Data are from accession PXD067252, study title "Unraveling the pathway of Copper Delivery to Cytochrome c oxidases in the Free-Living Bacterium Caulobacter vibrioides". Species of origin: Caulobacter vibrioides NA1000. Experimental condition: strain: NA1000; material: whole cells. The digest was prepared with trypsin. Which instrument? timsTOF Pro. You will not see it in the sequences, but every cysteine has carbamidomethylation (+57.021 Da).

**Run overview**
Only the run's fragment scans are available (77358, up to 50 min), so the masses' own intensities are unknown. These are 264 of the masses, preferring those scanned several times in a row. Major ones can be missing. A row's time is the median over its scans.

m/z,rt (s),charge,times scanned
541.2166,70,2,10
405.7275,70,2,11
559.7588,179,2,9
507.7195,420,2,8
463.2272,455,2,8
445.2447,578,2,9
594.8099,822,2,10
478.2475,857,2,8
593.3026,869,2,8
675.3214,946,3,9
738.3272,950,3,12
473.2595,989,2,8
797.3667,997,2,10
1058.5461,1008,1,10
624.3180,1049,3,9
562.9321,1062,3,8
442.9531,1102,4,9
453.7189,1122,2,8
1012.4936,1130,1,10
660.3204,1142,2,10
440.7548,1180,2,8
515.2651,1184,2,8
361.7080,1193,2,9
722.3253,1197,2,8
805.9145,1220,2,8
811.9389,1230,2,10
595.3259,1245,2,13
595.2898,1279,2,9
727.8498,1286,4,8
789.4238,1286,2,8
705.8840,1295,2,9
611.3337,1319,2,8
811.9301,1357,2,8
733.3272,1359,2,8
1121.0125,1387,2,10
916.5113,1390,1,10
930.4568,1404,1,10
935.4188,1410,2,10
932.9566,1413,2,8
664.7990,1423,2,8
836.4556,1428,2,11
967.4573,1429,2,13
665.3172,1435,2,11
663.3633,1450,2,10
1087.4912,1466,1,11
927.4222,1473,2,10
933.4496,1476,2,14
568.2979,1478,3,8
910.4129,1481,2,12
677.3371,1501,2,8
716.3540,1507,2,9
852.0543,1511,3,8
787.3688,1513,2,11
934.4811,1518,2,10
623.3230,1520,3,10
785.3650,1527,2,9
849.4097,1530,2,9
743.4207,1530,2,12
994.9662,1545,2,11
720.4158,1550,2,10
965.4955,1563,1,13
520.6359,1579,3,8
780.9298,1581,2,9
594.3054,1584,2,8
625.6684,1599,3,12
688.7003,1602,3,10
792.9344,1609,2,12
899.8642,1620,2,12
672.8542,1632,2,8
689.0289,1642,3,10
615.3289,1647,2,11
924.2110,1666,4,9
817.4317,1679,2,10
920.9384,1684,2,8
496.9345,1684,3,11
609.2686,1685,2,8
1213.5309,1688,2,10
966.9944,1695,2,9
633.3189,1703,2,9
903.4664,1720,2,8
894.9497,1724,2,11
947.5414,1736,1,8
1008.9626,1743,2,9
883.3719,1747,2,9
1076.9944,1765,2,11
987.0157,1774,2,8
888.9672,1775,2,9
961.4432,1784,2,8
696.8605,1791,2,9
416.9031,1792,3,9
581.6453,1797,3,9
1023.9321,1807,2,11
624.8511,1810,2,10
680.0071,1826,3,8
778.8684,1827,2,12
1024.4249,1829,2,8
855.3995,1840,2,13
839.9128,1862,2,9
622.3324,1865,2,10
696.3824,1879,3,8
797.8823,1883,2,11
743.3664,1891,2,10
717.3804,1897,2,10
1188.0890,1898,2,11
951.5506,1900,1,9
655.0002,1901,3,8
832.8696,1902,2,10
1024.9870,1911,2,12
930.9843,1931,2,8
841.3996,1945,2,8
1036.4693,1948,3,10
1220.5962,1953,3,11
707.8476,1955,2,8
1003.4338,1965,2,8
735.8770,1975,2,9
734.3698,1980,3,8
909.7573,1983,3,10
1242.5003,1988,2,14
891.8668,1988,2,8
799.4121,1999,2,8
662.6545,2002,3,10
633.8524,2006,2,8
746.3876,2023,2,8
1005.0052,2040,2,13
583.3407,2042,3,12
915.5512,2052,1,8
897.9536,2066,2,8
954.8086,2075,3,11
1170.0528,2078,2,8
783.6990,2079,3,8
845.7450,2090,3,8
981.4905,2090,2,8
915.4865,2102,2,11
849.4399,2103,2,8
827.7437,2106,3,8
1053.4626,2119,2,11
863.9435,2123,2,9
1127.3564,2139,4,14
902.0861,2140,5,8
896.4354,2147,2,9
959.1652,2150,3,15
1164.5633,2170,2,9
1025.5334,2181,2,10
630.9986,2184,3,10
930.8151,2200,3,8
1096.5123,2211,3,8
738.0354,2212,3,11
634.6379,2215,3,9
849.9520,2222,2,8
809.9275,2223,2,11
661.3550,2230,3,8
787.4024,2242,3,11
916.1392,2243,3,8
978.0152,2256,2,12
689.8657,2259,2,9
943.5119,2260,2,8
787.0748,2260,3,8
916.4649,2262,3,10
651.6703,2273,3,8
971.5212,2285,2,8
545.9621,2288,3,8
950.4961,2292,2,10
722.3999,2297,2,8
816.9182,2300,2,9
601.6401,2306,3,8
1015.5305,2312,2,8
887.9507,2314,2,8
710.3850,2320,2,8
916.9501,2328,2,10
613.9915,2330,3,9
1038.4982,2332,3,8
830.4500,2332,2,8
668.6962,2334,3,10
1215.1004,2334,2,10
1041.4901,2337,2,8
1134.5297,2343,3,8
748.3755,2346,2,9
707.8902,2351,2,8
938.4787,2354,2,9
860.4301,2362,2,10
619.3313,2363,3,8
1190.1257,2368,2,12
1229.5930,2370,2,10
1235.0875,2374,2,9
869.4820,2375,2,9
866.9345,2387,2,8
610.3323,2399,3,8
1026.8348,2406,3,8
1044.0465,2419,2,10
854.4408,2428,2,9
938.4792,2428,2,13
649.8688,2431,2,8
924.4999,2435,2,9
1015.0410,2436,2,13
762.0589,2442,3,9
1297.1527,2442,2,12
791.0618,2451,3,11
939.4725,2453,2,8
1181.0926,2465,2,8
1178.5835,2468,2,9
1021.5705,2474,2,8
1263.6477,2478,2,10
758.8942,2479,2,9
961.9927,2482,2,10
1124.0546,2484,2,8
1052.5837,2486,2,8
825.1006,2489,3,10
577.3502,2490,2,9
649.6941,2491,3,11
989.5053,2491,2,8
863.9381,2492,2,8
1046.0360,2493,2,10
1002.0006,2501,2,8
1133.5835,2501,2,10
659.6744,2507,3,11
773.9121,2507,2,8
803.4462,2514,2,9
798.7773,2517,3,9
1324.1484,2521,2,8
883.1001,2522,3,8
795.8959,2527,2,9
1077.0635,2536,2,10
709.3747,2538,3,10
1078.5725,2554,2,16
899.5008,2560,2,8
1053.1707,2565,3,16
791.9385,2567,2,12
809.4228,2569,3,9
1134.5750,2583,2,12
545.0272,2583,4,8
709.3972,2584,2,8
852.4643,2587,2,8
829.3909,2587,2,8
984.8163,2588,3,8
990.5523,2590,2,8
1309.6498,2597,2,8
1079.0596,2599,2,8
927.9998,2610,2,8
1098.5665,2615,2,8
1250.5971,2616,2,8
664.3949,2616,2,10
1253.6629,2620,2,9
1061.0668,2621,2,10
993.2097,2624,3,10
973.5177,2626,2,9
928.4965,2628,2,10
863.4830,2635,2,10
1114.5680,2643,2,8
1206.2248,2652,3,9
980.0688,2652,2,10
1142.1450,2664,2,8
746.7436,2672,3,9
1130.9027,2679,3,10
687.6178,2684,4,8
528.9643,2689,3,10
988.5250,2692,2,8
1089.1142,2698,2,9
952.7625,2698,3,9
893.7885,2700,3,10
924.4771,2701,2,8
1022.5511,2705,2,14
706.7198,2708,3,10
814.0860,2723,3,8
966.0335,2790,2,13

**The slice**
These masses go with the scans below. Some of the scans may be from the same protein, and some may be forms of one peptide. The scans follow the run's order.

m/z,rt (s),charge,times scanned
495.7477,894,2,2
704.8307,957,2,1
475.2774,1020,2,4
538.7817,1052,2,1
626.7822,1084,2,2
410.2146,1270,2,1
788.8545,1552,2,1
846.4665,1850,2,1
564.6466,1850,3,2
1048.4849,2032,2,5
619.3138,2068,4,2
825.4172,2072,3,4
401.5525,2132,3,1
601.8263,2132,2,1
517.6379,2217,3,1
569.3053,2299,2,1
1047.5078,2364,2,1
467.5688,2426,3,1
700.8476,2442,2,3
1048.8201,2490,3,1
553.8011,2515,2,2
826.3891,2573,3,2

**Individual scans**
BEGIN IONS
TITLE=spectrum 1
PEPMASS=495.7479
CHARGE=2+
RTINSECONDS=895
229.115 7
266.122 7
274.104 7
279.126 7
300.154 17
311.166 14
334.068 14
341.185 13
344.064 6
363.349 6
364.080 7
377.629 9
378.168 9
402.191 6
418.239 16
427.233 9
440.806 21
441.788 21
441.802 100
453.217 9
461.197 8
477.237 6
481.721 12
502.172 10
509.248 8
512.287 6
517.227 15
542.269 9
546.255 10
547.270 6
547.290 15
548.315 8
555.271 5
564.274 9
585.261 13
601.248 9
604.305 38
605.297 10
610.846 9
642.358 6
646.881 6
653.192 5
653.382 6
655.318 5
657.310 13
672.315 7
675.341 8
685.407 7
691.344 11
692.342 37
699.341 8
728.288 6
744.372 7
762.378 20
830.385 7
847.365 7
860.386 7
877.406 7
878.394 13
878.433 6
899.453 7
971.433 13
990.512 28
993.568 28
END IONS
Ranked matches:
1. LDASGETAAR: near certain
Protein: DNA mismatch repair protein MutS (mutS, Q9AC54)
Assignments:
b2: 229.115
b3: 300.154
y4: 418.239
y5: 547.290
y6: 604.305
y7: 691.344
y8-H2O: 744.372
y8: 762.378
y9-NH3: 860.386
y9: 877.406

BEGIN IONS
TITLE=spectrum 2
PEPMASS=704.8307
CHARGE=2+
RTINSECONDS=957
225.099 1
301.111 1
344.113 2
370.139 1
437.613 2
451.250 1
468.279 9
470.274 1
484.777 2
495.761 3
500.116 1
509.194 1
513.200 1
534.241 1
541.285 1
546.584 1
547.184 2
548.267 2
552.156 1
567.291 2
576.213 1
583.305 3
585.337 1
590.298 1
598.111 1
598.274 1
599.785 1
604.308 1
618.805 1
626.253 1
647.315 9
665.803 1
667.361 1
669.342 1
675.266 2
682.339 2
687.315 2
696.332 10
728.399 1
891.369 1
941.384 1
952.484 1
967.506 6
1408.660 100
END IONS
Ranked matches:
1. DGGPDAAEIDHRR: near certain
Protein: N-formylglutamate deformylase (CCNA_01009, A0A0H3C694)
Assignments:
y3-NH3: 451.250
y3: 468.279
b6: 513.200
y4: 583.305
y10++: 590.298
y11++: 618.805
y12++: 647.315
b10: 941.384
y8: 967.506
precursor: 1408.660

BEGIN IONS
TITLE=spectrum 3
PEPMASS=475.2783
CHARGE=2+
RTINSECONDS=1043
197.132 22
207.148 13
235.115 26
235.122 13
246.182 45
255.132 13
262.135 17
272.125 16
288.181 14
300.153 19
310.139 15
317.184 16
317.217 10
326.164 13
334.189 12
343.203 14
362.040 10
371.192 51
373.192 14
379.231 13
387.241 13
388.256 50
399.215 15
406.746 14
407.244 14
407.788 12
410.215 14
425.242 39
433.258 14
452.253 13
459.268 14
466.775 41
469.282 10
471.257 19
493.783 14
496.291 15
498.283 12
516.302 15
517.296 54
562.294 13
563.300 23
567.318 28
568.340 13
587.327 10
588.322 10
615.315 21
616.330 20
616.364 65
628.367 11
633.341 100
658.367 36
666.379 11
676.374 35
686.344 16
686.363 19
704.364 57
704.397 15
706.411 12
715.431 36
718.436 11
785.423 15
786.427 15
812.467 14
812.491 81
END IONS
Ranked matches:
1. HPVVEAAVK: near certain
Protein: DNA mismatch repair protein MutS (mutS, Q9AC54)
Assignments:
b2: 235.122
y2: 246.182
internal EAA: 272.125
internal VEA: 300.153
y3: 317.217
b3: 334.189
internal VEAA: 371.192
y4: 388.256
y8++: 406.746
y8++ isotope: 407.244
internal PVVE: 425.242
b4: 433.258
y5: 517.296
b5: 562.294
b6-H2O: 615.315
y6: 616.364
b6: 633.341
a7: 676.374
b7-H2O: 686.363
b7: 704.364
y7: 715.431
b8-H2O: 785.423
b8-H2O isotope: 786.427
y8: 812.491

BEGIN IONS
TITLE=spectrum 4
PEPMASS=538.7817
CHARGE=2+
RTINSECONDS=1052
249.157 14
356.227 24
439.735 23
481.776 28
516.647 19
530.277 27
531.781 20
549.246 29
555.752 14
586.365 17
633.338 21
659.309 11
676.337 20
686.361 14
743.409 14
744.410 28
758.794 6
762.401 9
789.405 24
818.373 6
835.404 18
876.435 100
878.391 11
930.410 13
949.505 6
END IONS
Ranked matches:
1. SLSLKREED: very likely
Protein: DNA-binding protein (CCNA_01430, A0A0H3C6I2)
Assignments:
precursor-NH3++: 530.277
y5-NH3: 659.309
y5: 676.337
y6: 789.405
y7: 876.435

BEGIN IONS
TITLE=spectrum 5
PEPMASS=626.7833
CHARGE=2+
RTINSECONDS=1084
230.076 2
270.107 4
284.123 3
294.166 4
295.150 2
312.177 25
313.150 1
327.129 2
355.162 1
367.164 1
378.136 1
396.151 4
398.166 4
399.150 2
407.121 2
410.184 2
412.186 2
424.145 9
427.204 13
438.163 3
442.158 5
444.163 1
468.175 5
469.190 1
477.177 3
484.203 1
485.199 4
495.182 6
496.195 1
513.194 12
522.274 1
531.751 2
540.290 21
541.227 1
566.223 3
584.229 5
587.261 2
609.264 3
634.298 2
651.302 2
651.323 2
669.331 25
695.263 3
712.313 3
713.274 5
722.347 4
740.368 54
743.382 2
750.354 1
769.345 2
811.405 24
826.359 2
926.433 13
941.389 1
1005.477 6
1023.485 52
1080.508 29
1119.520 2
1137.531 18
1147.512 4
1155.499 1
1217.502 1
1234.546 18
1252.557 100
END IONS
Against scan 2, the neutral mass is about 156.09 Da lighter. The peaks in common include that scan's b6 and b10. Moved by the same mass: scan 2's y3 to 312.177 (y2 here), y4 to 427.204 (y3 here), y8 to 811.405 (y7 here).
Ranked matches:
1. DGGPDAAEIDHR: near certain
Protein: N-formylglutamate deformylase (CCNA_01009, A0A0H3C694)
Assignments:
b3: 230.076
internal GPD: 270.107
internal PDA: 284.123
y2-H2O: 294.166
y2-NH3: 295.150
y2: 312.177
b4: 327.129
internal PDAA: 355.162
b5-H2O: 424.145
y3: 427.204
b5: 442.158
internal PDAAE: 484.203
a6: 485.199
b6-H2O: 495.182
b6: 513.194
y4-H2O: 522.274
y10-H2O++: 531.751
y4: 540.290
b7-H2O: 566.223
b7: 584.229
y5-H2O: 651.323
y5: 669.331
b8-H2O: 695.263
b8: 713.274
y6: 740.368
y7: 811.405
b9: 826.359
y8: 926.433
b10: 941.389
y9-H2O: 1005.477
y9: 1023.485
y10: 1080.508
y11-H2O: 1119.520
y11: 1137.531
precursor: 1252.557

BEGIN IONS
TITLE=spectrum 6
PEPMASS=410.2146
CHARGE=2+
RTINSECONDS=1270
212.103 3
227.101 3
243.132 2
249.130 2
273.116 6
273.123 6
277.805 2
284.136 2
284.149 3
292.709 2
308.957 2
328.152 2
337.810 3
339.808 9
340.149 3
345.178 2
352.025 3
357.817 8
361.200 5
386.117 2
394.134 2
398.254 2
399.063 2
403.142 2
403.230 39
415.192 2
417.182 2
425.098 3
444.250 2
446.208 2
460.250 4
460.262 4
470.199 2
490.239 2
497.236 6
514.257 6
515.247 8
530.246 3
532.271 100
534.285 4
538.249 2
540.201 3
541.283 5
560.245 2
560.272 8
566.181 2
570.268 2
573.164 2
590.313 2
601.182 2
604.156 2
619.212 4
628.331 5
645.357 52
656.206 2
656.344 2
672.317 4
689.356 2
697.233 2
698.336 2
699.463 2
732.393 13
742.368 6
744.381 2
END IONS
Ranked matches:
1. SSLEIDR: near certain
Protein: DNA mismatch repair protein MutS (mutS, Q9AC54)
Assignments:
internal LE: 243.132
y2-NH3: 273.116
y3: 403.230
y4-H2O: 514.257
y4-NH3: 515.247
y4: 532.271
y5-NH3: 628.331
y5: 645.357
y6: 732.393

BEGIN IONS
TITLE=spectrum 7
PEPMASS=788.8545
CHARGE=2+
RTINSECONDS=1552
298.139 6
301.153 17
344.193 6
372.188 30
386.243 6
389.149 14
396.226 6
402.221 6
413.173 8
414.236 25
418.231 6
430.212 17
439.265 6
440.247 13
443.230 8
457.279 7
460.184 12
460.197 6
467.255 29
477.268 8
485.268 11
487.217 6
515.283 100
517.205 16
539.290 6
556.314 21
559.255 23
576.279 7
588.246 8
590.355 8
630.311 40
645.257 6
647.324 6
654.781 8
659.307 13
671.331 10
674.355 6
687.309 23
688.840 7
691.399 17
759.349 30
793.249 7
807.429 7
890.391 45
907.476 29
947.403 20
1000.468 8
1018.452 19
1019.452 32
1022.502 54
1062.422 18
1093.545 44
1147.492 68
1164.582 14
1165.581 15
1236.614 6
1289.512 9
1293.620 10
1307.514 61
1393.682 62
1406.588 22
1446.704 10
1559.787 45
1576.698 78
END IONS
Ranked matches:
1. VAVCEQMEDPAEAK: near certain
Protein: DNA mismatch repair protein MutS (mutS, Q9AC54)
Assignments:
internal PAE: 298.139
internal VCE: 389.149
y4: 418.231
b4: 430.212
internal AVCE: 460.184
y5: 515.283
internal VCEQ: 517.205
b5: 559.255
y6: 630.311
y11-H2O++: 645.257
b6: 687.309
y7: 759.349
y8: 890.391
b8: 947.403
y9: 1018.452
b9: 1062.422
y10: 1147.492
y11-H2O: 1289.512
y11: 1307.514
y12: 1406.588
precursor: 1576.698
Likely also present: IATGAAADTDTLTASAK, charge 2, m/z 789.40; its peaks: b5 414.236, y5 477.268, b8 671.331, y7 691.399, y9 907.476, y10 1022.502, y12 1164.582, y15 1393.682

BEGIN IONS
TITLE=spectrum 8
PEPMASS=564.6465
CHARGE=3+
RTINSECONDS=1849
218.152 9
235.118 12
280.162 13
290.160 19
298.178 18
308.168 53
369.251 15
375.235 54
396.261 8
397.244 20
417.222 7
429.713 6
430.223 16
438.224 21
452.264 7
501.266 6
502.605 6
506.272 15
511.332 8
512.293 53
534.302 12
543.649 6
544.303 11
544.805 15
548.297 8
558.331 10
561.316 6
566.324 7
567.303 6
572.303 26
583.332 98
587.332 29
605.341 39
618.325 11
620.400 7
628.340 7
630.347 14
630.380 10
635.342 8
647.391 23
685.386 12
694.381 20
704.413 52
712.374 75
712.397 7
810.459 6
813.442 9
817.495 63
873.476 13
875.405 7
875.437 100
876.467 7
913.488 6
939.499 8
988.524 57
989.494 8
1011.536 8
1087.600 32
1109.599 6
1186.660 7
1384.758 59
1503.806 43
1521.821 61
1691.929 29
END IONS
Ranked matches:
1. AVHPTVVLYEAHSIR: near certain
Protein: N-formylglutamate deformylase (CCNA_01009, A0A0H3C694)
Assignments:
internal HP: 235.118
b3-H2O: 290.160
internal PTV: 298.178
b3: 308.168
y3: 375.235
internal PTVV: 397.244
y7-NH3++: 429.713
y7++: 438.224
b5: 506.272
y4: 512.293
y9++: 544.303
y5: 583.332
b6-H2O: 587.332
b6: 605.341
b7: 704.413
y6: 712.374
b8: 817.495
y7: 875.437
y8: 988.524
y9: 1087.600
b10: 1109.599
y10: 1186.660
y12: 1384.758
y13-H2O: 1503.806
y13: 1521.821
precursor: 1691.929
Likely also present: TIVQIAAPDAK, charge 2, m/z 563.83; its peaks: y2 218.152, y5 501.266, y6 572.303, y7 685.386, y8 813.442

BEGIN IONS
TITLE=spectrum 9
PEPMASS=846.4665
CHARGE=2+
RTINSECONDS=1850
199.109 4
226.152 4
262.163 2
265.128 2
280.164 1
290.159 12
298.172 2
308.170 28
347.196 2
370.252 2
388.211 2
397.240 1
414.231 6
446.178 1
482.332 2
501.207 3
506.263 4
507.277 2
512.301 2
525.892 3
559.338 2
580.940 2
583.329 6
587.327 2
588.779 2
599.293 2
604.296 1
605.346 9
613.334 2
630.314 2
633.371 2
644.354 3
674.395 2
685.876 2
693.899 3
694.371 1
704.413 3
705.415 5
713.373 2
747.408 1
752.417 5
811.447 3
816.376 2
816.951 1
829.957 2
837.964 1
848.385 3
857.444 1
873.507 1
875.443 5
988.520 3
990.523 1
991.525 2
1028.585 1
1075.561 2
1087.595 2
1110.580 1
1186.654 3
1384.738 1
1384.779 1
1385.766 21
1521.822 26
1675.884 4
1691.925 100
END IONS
Same neutral mass as scan 8, at another charge and at about the same time. The peaks in common include scan 8's y4, y5, y7, y8, y9, y10, y12 and y13.
Ranked matches:
1. AVHPTVVLYEAHSIR: near certain
Protein: N-formylglutamate deformylase (CCNA_01009, A0A0H3C694)
Assignments:
b3-H2O: 290.159
b3: 308.170
internal YEAH: 501.207
b5: 506.263
y4: 512.301
y5: 583.329
b6-H2O: 587.327
b6: 605.346
y11++: 644.354
y6-H2O: 694.371
b7: 704.413
y13-H2O++: 752.417
precursor-NH3++: 837.964
y7: 875.443
y8: 988.520
y9: 1087.595
y10: 1186.654
y12: 1384.779
y13: 1521.822
precursor: 1691.925

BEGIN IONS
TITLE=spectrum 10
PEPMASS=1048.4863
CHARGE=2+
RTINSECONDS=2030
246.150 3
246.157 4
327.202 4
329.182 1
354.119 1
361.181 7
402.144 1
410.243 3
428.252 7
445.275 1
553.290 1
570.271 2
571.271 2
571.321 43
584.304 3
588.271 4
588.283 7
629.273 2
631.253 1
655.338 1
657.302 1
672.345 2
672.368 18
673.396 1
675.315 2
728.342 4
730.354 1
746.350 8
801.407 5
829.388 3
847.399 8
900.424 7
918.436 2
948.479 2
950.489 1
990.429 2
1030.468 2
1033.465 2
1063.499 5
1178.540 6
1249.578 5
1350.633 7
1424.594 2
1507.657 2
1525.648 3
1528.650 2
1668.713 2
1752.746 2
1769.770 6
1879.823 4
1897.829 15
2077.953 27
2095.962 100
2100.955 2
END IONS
Ranked matches:
1. VVQTCSATADDFETPIDAR: near certain
Protein: DNA-binding protein (CCNA_01430, A0A0H3C6I2)
Assignments:
y2: 246.157
b3: 327.202
internal VQT: 329.182
y3: 361.181
b4-H2O: 410.243
b4: 428.252
b5-H2O: 570.271
y5: 571.321
b5: 588.283
y6-NH3: 655.338
b6-H2O: 657.302
y6: 672.368
b6: 675.315
b7-H2O: 728.342
b7: 746.350
y7: 801.407
b8-H2O: 829.388
b8: 847.399
b9-H2O: 900.424
b9: 918.436
y8: 948.479
y18-NH3++: 990.429
b10: 1033.465
y9: 1063.499
y10: 1178.540
y11: 1249.578
y12: 1350.633
b13: 1424.594
b14: 1525.648
y15: 1668.713
y16-NH3: 1752.746
y16: 1769.770
y17-H2O: 1879.823
y17: 1897.829
precursor: 2095.962

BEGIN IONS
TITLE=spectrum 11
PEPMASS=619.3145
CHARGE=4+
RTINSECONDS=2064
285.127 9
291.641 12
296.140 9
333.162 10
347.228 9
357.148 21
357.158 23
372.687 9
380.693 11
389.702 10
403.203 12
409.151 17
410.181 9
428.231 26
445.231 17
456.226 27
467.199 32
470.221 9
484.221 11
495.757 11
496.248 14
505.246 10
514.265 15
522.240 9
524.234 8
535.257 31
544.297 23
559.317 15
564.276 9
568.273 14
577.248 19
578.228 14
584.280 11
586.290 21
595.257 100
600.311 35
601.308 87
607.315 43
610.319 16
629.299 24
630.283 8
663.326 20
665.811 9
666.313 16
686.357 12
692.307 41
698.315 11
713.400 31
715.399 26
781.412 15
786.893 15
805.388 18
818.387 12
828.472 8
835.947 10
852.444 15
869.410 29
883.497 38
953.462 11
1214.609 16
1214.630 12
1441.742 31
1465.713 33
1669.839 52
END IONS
Ranked matches:
1. GTHNGQPIPMAGVPQHAAEAYLSK: near certain
Protein: DNA mismatch repair protein MutS (mutS, Q9AC54)
Assignments:
b3: 296.140
y3: 347.228
internal PMAG: 357.158
b8++: 403.203
b4: 410.181
internal PMAGV: 456.226
b5: 467.199
b6-H2O: 577.248
b6-NH3: 578.228
b6: 595.257
b7: 692.307
y7: 781.412
y15++: 786.893
b8: 805.388
y8: 852.444
y11: 1214.609
y14: 1441.742
y16: 1669.839
Likely also present: GMYGLLGPNGAGK, charge 2, m/z 617.82; its peaks: b4 409.151, b5 522.240, y7 600.311, y10 883.497

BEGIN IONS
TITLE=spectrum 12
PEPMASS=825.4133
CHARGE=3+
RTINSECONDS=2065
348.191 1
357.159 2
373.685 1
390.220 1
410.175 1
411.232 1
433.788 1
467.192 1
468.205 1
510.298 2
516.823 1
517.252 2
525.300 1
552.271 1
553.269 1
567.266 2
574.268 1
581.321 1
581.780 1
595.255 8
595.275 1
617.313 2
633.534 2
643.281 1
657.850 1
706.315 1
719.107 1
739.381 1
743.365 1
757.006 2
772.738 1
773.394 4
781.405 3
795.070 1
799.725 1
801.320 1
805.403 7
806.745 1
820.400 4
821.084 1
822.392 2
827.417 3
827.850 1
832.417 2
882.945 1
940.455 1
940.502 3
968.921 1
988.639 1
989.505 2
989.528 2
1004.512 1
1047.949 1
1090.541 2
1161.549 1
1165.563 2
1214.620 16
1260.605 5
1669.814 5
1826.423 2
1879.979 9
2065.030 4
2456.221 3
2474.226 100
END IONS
Same neutral mass as scan 11, in a different charge state and at about the same time. Shared peaks include scan 11's b4, b5, b6, b8, y7, y11 and y16.
Ranked matches:
1. GTHNGQPIPMAGVPQHAAEAYLSK: near certain
Protein: DNA mismatch repair protein MutS (mutS, Q9AC54)
Assignments:
internal AYL: 348.191
internal PMAG: 357.159
b4: 410.175
b5: 467.192
y4: 510.298
b10++: 517.252
a6: 567.266
y5: 581.321
b6: 595.255
b15++: 743.365
y7: 781.405
b8: 805.403
b18++: 882.945
y18++: 940.502
y9: 989.505
y19++: 1004.512
b12: 1161.549
y11: 1214.620
b13: 1260.605
y16: 1669.814
y18: 1879.979
y20: 2065.030
precursor: 2474.226

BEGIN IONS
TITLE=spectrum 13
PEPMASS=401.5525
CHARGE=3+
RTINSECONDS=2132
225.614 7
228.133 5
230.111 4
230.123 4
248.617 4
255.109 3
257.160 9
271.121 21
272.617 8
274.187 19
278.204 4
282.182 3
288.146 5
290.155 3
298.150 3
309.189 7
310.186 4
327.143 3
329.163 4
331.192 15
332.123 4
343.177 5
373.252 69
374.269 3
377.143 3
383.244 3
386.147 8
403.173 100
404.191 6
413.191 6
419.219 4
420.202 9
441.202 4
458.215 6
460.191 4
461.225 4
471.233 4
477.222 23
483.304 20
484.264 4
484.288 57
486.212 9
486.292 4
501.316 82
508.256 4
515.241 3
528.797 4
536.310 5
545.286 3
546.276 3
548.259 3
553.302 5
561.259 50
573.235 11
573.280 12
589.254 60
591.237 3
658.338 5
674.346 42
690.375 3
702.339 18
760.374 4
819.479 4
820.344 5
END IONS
Ranked matches:
1. MRDWLQVVR: near certain
Protein: N-formylglutamate deformylase (CCNA_01009, A0A0H3C694)
Assignments:
internal QV: 228.133
y2-NH3: 257.160
b2-NH3: 271.121
y2: 274.187
b2: 288.146
y3: 373.252
b3-NH3: 386.147
b3: 403.173
internal RDW: 458.215
y4-H2O: 483.304
y4-NH3: 484.288
y4: 501.316
y8++: 536.310
a4: 561.259
b4: 589.254
a5: 674.346
b5: 702.339

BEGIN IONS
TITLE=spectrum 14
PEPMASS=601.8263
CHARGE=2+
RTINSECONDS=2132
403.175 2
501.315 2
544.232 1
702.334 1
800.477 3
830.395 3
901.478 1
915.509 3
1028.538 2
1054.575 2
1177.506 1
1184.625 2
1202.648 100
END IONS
The same neutral mass as scan 13, in a different charge state and at about the same time. Recurring here: scan 13's b3, b5 and y4.
Ranked matches:
1. MRDWLQVVR: very likely
Protein: N-formylglutamate deformylase (CCNA_01009, A0A0H3C694)
Assignments:
b3: 403.175
y4: 501.315
b5: 702.334
y6: 800.477
b6: 830.395
y7: 915.509
b8: 1028.538
y8-NH3: 1054.575
precursor: 1202.648

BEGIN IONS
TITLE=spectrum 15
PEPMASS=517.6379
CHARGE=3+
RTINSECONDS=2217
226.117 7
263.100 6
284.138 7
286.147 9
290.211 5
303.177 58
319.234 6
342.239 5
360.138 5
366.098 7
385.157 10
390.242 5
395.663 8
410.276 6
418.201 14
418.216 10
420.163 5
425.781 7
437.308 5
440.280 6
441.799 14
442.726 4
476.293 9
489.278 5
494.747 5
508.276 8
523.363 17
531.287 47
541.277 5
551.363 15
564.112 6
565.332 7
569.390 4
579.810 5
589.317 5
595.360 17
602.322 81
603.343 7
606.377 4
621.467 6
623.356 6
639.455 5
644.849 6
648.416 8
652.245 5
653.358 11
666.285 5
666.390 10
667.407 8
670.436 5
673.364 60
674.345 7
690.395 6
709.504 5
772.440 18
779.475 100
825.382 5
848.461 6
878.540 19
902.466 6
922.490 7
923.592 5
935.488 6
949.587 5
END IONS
Ranked matches:
1. LARPLLDVAAIDQR: near certain
Protein: DNA mismatch repair protein MutS (mutS, Q9AC54)
Assignments:
y2-NH3: 286.147
y2: 303.177
b7++: 390.242
y3: 418.201
y4: 531.287
b5: 551.363
y5: 602.322
y6: 673.364
y7: 772.440
b7: 779.475
b8: 878.540
b9: 949.587

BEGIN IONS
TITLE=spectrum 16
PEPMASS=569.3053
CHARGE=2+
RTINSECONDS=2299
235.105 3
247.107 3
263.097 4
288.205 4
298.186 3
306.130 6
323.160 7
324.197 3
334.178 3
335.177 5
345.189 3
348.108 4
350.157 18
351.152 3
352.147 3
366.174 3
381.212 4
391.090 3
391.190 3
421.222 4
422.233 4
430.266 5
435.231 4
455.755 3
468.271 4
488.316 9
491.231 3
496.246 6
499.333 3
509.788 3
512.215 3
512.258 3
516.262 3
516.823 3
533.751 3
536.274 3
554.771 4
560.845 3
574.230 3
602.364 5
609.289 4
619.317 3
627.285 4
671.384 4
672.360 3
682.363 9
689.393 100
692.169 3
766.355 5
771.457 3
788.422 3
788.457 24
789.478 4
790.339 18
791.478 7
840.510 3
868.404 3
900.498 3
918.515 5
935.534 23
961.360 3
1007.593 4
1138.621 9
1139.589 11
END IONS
Ranked matches:
1. MAFVSNLSLR: near certain
Protein: DNA mismatch repair protein MutS (mutS, Q9AC54)
Assignments:
y2: 288.205
internal FVS: 334.178
b3: 350.157
y8++: 468.271
y4: 488.316
y5: 602.364
y6-H2O: 671.384
y6-NH3: 672.360
y6: 689.393
y7: 788.457
y8-NH3: 918.515
y8: 935.534

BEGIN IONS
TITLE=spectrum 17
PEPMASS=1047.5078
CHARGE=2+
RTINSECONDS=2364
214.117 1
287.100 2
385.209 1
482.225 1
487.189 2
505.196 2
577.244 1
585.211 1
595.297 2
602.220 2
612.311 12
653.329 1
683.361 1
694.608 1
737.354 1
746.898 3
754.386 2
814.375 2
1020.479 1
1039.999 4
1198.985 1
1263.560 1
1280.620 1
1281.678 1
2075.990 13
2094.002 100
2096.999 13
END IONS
Ranked matches:
1. EWNGDLVFLHEAAPGPADR: very likely
Protein: DNA mismatch repair protein MutS (mutS, Q9AC54)
Assignments:
b4: 487.189
b5: 602.220
y6: 612.311
y7: 683.361
y8-NH3: 737.354
y14++: 746.898
y8: 754.386
b7: 814.375
y10: 1020.479
y12: 1280.620
precursor: 2094.002

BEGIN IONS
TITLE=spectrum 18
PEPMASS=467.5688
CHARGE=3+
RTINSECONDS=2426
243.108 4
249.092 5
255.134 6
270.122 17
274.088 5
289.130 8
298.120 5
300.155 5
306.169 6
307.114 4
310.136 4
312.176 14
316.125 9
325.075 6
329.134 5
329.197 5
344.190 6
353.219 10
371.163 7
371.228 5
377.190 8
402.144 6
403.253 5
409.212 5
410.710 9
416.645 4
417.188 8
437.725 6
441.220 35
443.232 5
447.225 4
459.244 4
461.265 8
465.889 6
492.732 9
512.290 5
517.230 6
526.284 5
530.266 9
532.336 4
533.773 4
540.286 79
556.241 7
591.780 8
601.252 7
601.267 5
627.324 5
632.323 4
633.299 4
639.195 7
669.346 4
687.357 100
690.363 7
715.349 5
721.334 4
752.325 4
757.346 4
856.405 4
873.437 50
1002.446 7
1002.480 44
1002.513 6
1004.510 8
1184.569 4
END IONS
Ranked matches:
1. LDAVEWFVEHR: near certain
Protein: DNA mismatch repair protein MutS (mutS, Q9AC54)
Assignments:
b3: 300.155
y2: 312.176
y3: 441.220
y4: 540.286
y5-H2O: 669.346
y5: 687.357
y6-NH3: 856.405
y6: 873.437
y7: 1002.480

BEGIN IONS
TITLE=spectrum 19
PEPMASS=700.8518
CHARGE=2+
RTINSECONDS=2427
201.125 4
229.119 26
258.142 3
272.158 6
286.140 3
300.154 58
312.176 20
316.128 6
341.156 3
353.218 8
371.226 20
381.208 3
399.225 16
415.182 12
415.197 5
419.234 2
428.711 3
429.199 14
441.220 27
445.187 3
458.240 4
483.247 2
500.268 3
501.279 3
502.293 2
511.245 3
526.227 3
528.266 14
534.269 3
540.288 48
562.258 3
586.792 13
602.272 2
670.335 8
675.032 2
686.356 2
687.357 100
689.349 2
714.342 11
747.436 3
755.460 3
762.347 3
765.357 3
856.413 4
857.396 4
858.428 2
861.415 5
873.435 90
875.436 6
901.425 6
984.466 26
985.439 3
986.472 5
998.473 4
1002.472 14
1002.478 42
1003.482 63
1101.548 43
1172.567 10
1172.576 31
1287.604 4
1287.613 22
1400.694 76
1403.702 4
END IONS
Same neutral mass as scan 18, in a different charge state and at about the same time. Shared peaks include that scan's b3, y2, y3, y4, y5, y6 and y7.
Ranked matches:
1. LDAVEWFVEHR: near certain
Protein: DNA mismatch repair protein MutS (mutS, Q9AC54)
Assignments:
a2: 201.125
b2: 229.119
a3: 272.158
internal DAV: 286.140
b3: 300.154
y2: 312.176
internal EW: 316.128
a4: 371.226
b4-H2O: 381.208
b4: 399.225
internal DAVE: 415.182
internal VEW: 415.197
y6-NH3++: 428.711
y3: 441.220
a5: 500.268
b5: 528.266
y4: 540.288
y9++: 586.792
y5-NH3: 670.335
y5: 687.357
b6: 714.342
y6-NH3: 856.413
b7: 861.415
y6: 873.435
y7-H2O: 984.466
y7-NH3: 985.439
y7: 1002.478
y8: 1101.548
y9: 1172.576
y10: 1287.613
precursor: 1400.694

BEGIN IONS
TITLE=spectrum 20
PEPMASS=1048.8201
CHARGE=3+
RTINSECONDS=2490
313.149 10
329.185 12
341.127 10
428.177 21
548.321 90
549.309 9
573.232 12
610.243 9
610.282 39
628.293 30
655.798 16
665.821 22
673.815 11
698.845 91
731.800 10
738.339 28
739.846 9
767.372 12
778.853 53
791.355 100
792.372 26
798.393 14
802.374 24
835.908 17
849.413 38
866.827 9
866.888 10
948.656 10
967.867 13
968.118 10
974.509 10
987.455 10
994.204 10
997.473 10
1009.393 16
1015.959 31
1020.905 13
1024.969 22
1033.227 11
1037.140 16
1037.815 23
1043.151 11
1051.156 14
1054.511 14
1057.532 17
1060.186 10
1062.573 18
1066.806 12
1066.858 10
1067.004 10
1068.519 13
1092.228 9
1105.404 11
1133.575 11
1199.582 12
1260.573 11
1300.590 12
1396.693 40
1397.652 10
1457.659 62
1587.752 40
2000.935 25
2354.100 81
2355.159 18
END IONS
Ranked matches:
1. DPSGASLYPGQATTELCPTTTFDGEPLYR: very likely
Protein: N-formylglutamate deformylase (CCNA_01009, A0A0H3C694)
Assignments:
internal PSGA: 313.149
internal GASL: 329.185
b5: 428.177
y4: 548.321
b7-H2O: 610.282
b7: 628.293
y12++: 698.845
y13++: 778.853
b8: 791.355
y7: 849.413
precursor-NH3+++: 1043.151
y12: 1396.693
b15-H2O: 1457.659
y17: 2000.935
y21: 2354.100

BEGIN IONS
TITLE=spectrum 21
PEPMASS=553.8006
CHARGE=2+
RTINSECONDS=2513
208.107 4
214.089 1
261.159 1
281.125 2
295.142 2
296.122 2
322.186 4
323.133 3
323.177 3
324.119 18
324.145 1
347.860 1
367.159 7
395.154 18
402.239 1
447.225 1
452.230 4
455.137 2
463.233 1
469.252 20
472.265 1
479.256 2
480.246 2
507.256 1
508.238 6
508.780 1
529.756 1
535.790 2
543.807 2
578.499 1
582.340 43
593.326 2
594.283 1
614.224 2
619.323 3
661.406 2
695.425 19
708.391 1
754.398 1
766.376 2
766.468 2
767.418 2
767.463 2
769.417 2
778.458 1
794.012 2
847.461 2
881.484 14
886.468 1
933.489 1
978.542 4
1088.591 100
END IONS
Ranked matches:
1. QPDALIFFR: near certain
Protein: DNA mismatch repair protein MutS (mutS, Q9AC54)
Assignments:
b2-H2O: 208.107
internal IF: 261.159
internal FF: 295.142
y2: 322.186
b3-H2O: 323.133
b3-NH3: 324.119
b4-NH3: 395.154
y3-NH3: 452.230
y3: 469.252
b5-H2O: 507.256
b5-NH3: 508.238
y4: 582.340
y5: 695.425
y6: 766.468
b7-H2O: 767.418
y7: 881.484
y8: 978.542

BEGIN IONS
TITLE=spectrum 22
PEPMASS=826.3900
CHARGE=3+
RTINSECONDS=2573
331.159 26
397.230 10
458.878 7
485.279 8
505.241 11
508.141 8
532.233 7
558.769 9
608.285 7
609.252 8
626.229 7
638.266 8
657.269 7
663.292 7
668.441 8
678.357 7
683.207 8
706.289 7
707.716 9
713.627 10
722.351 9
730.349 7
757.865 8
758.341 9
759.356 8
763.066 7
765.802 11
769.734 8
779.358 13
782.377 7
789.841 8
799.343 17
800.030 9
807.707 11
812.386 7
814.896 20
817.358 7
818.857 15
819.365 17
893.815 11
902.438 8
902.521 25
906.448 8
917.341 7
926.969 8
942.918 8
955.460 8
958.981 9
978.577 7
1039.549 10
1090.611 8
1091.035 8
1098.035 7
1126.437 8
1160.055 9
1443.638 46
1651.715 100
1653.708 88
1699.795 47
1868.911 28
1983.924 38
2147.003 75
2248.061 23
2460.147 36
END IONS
Ranked matches:
1. GTATYDGLAIAWACAEALHDTNR: near certain
Protein: DNA mismatch repair protein MutS (mutS, Q9AC54)
Assignments:
b4: 331.159
y4: 505.241
b6: 609.252
b8: 779.358
y16++: 906.448
y8: 955.460
y21++: 1160.055
y12: 1443.638
b16: 1651.715
y17: 1868.911
y18: 1983.924
y19: 2147.003
y20: 2248.061

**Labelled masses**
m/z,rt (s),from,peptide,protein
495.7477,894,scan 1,LDASGETAAR,mutS
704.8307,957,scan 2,DGGPDAAEIDHRR,N-formylglutamate deformylase (A0A0H3C694)
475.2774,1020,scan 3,HPVVEAAVK,mutS
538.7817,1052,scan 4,SLSLKREED,DNA-binding protein (A0A0H3C6I2)
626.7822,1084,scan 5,DGGPDAAEIDHR,N-formylglutamate deformylase (A0A0H3C694)
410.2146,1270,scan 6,SSLEIDR,mutS
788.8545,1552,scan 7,VAVCEQMEDPAEAK,mutS
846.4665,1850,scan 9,AVHPTVVLYEAHSIR,N-formylglutamate deformylase (A0A0H3C694)
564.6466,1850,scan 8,AVHPTVVLYEAHSIR,N-formylglutamate deformylase (A0A0H3C694)
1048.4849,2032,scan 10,VVQTCSATADDFETPIDAR,DNA-binding protein (A0A0H3C6I2)
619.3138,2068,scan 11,GTHNGQPIPMAGVPQHAAEAYLSK,mutS
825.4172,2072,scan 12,GTHNGQPIPMAGVPQHAAEAYLSK,mutS
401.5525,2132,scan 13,MRDWLQVVR,N-formylglutamate deformylase (A0A0H3C694)
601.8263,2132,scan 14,MRDWLQVVR,N-formylglutamate deformylase (A0A0H3C694)
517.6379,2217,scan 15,LARPLLDVAAIDQR,mutS
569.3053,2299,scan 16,MAFVSNLSLR,mutS
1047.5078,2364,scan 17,EWNGDLVFLHEAAPGPADR,mutS
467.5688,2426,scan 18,LDAVEWFVEHR,mutS
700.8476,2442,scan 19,LDAVEWFVEHR,mutS
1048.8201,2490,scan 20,DPSGASLYPGQATTELCPTTTFDGEPLYR,N-formylglutamate deformylase (A0A0H3C694)
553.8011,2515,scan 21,QPDALIFFR,mutS
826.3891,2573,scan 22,GTATYDGLAIAWACAEALHDTNR,mutS

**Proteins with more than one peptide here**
- Scans 1, 3, 6, 7, 11, 12, 15, 16, 17, 18, 19, 21 and 22: 11 peptides of DNA mismatch repair protein MutS (mutS, Q9AC54). These scans cover residues 32-40, 67-90, 98-111, 291-297, 327-351, 619-627, 640-649, 739-761, 780-789 and 792-810 of its 903 residues.
- Scans 2, 5, 8, 9, 13, 14 and 20: 5 peptides of N-formylglutamate deformylase (CCNA_01009, A0A0H3C694). These scans cover residues 1-9, 76-117 and 137-151 of its 271 residues.
- Scans 4 and 10: 2 peptides of DNA-binding protein (CCNA_01430, A0A0H3C6I2). These scans cover residues 72-90 and 171-179 of its 179 residues.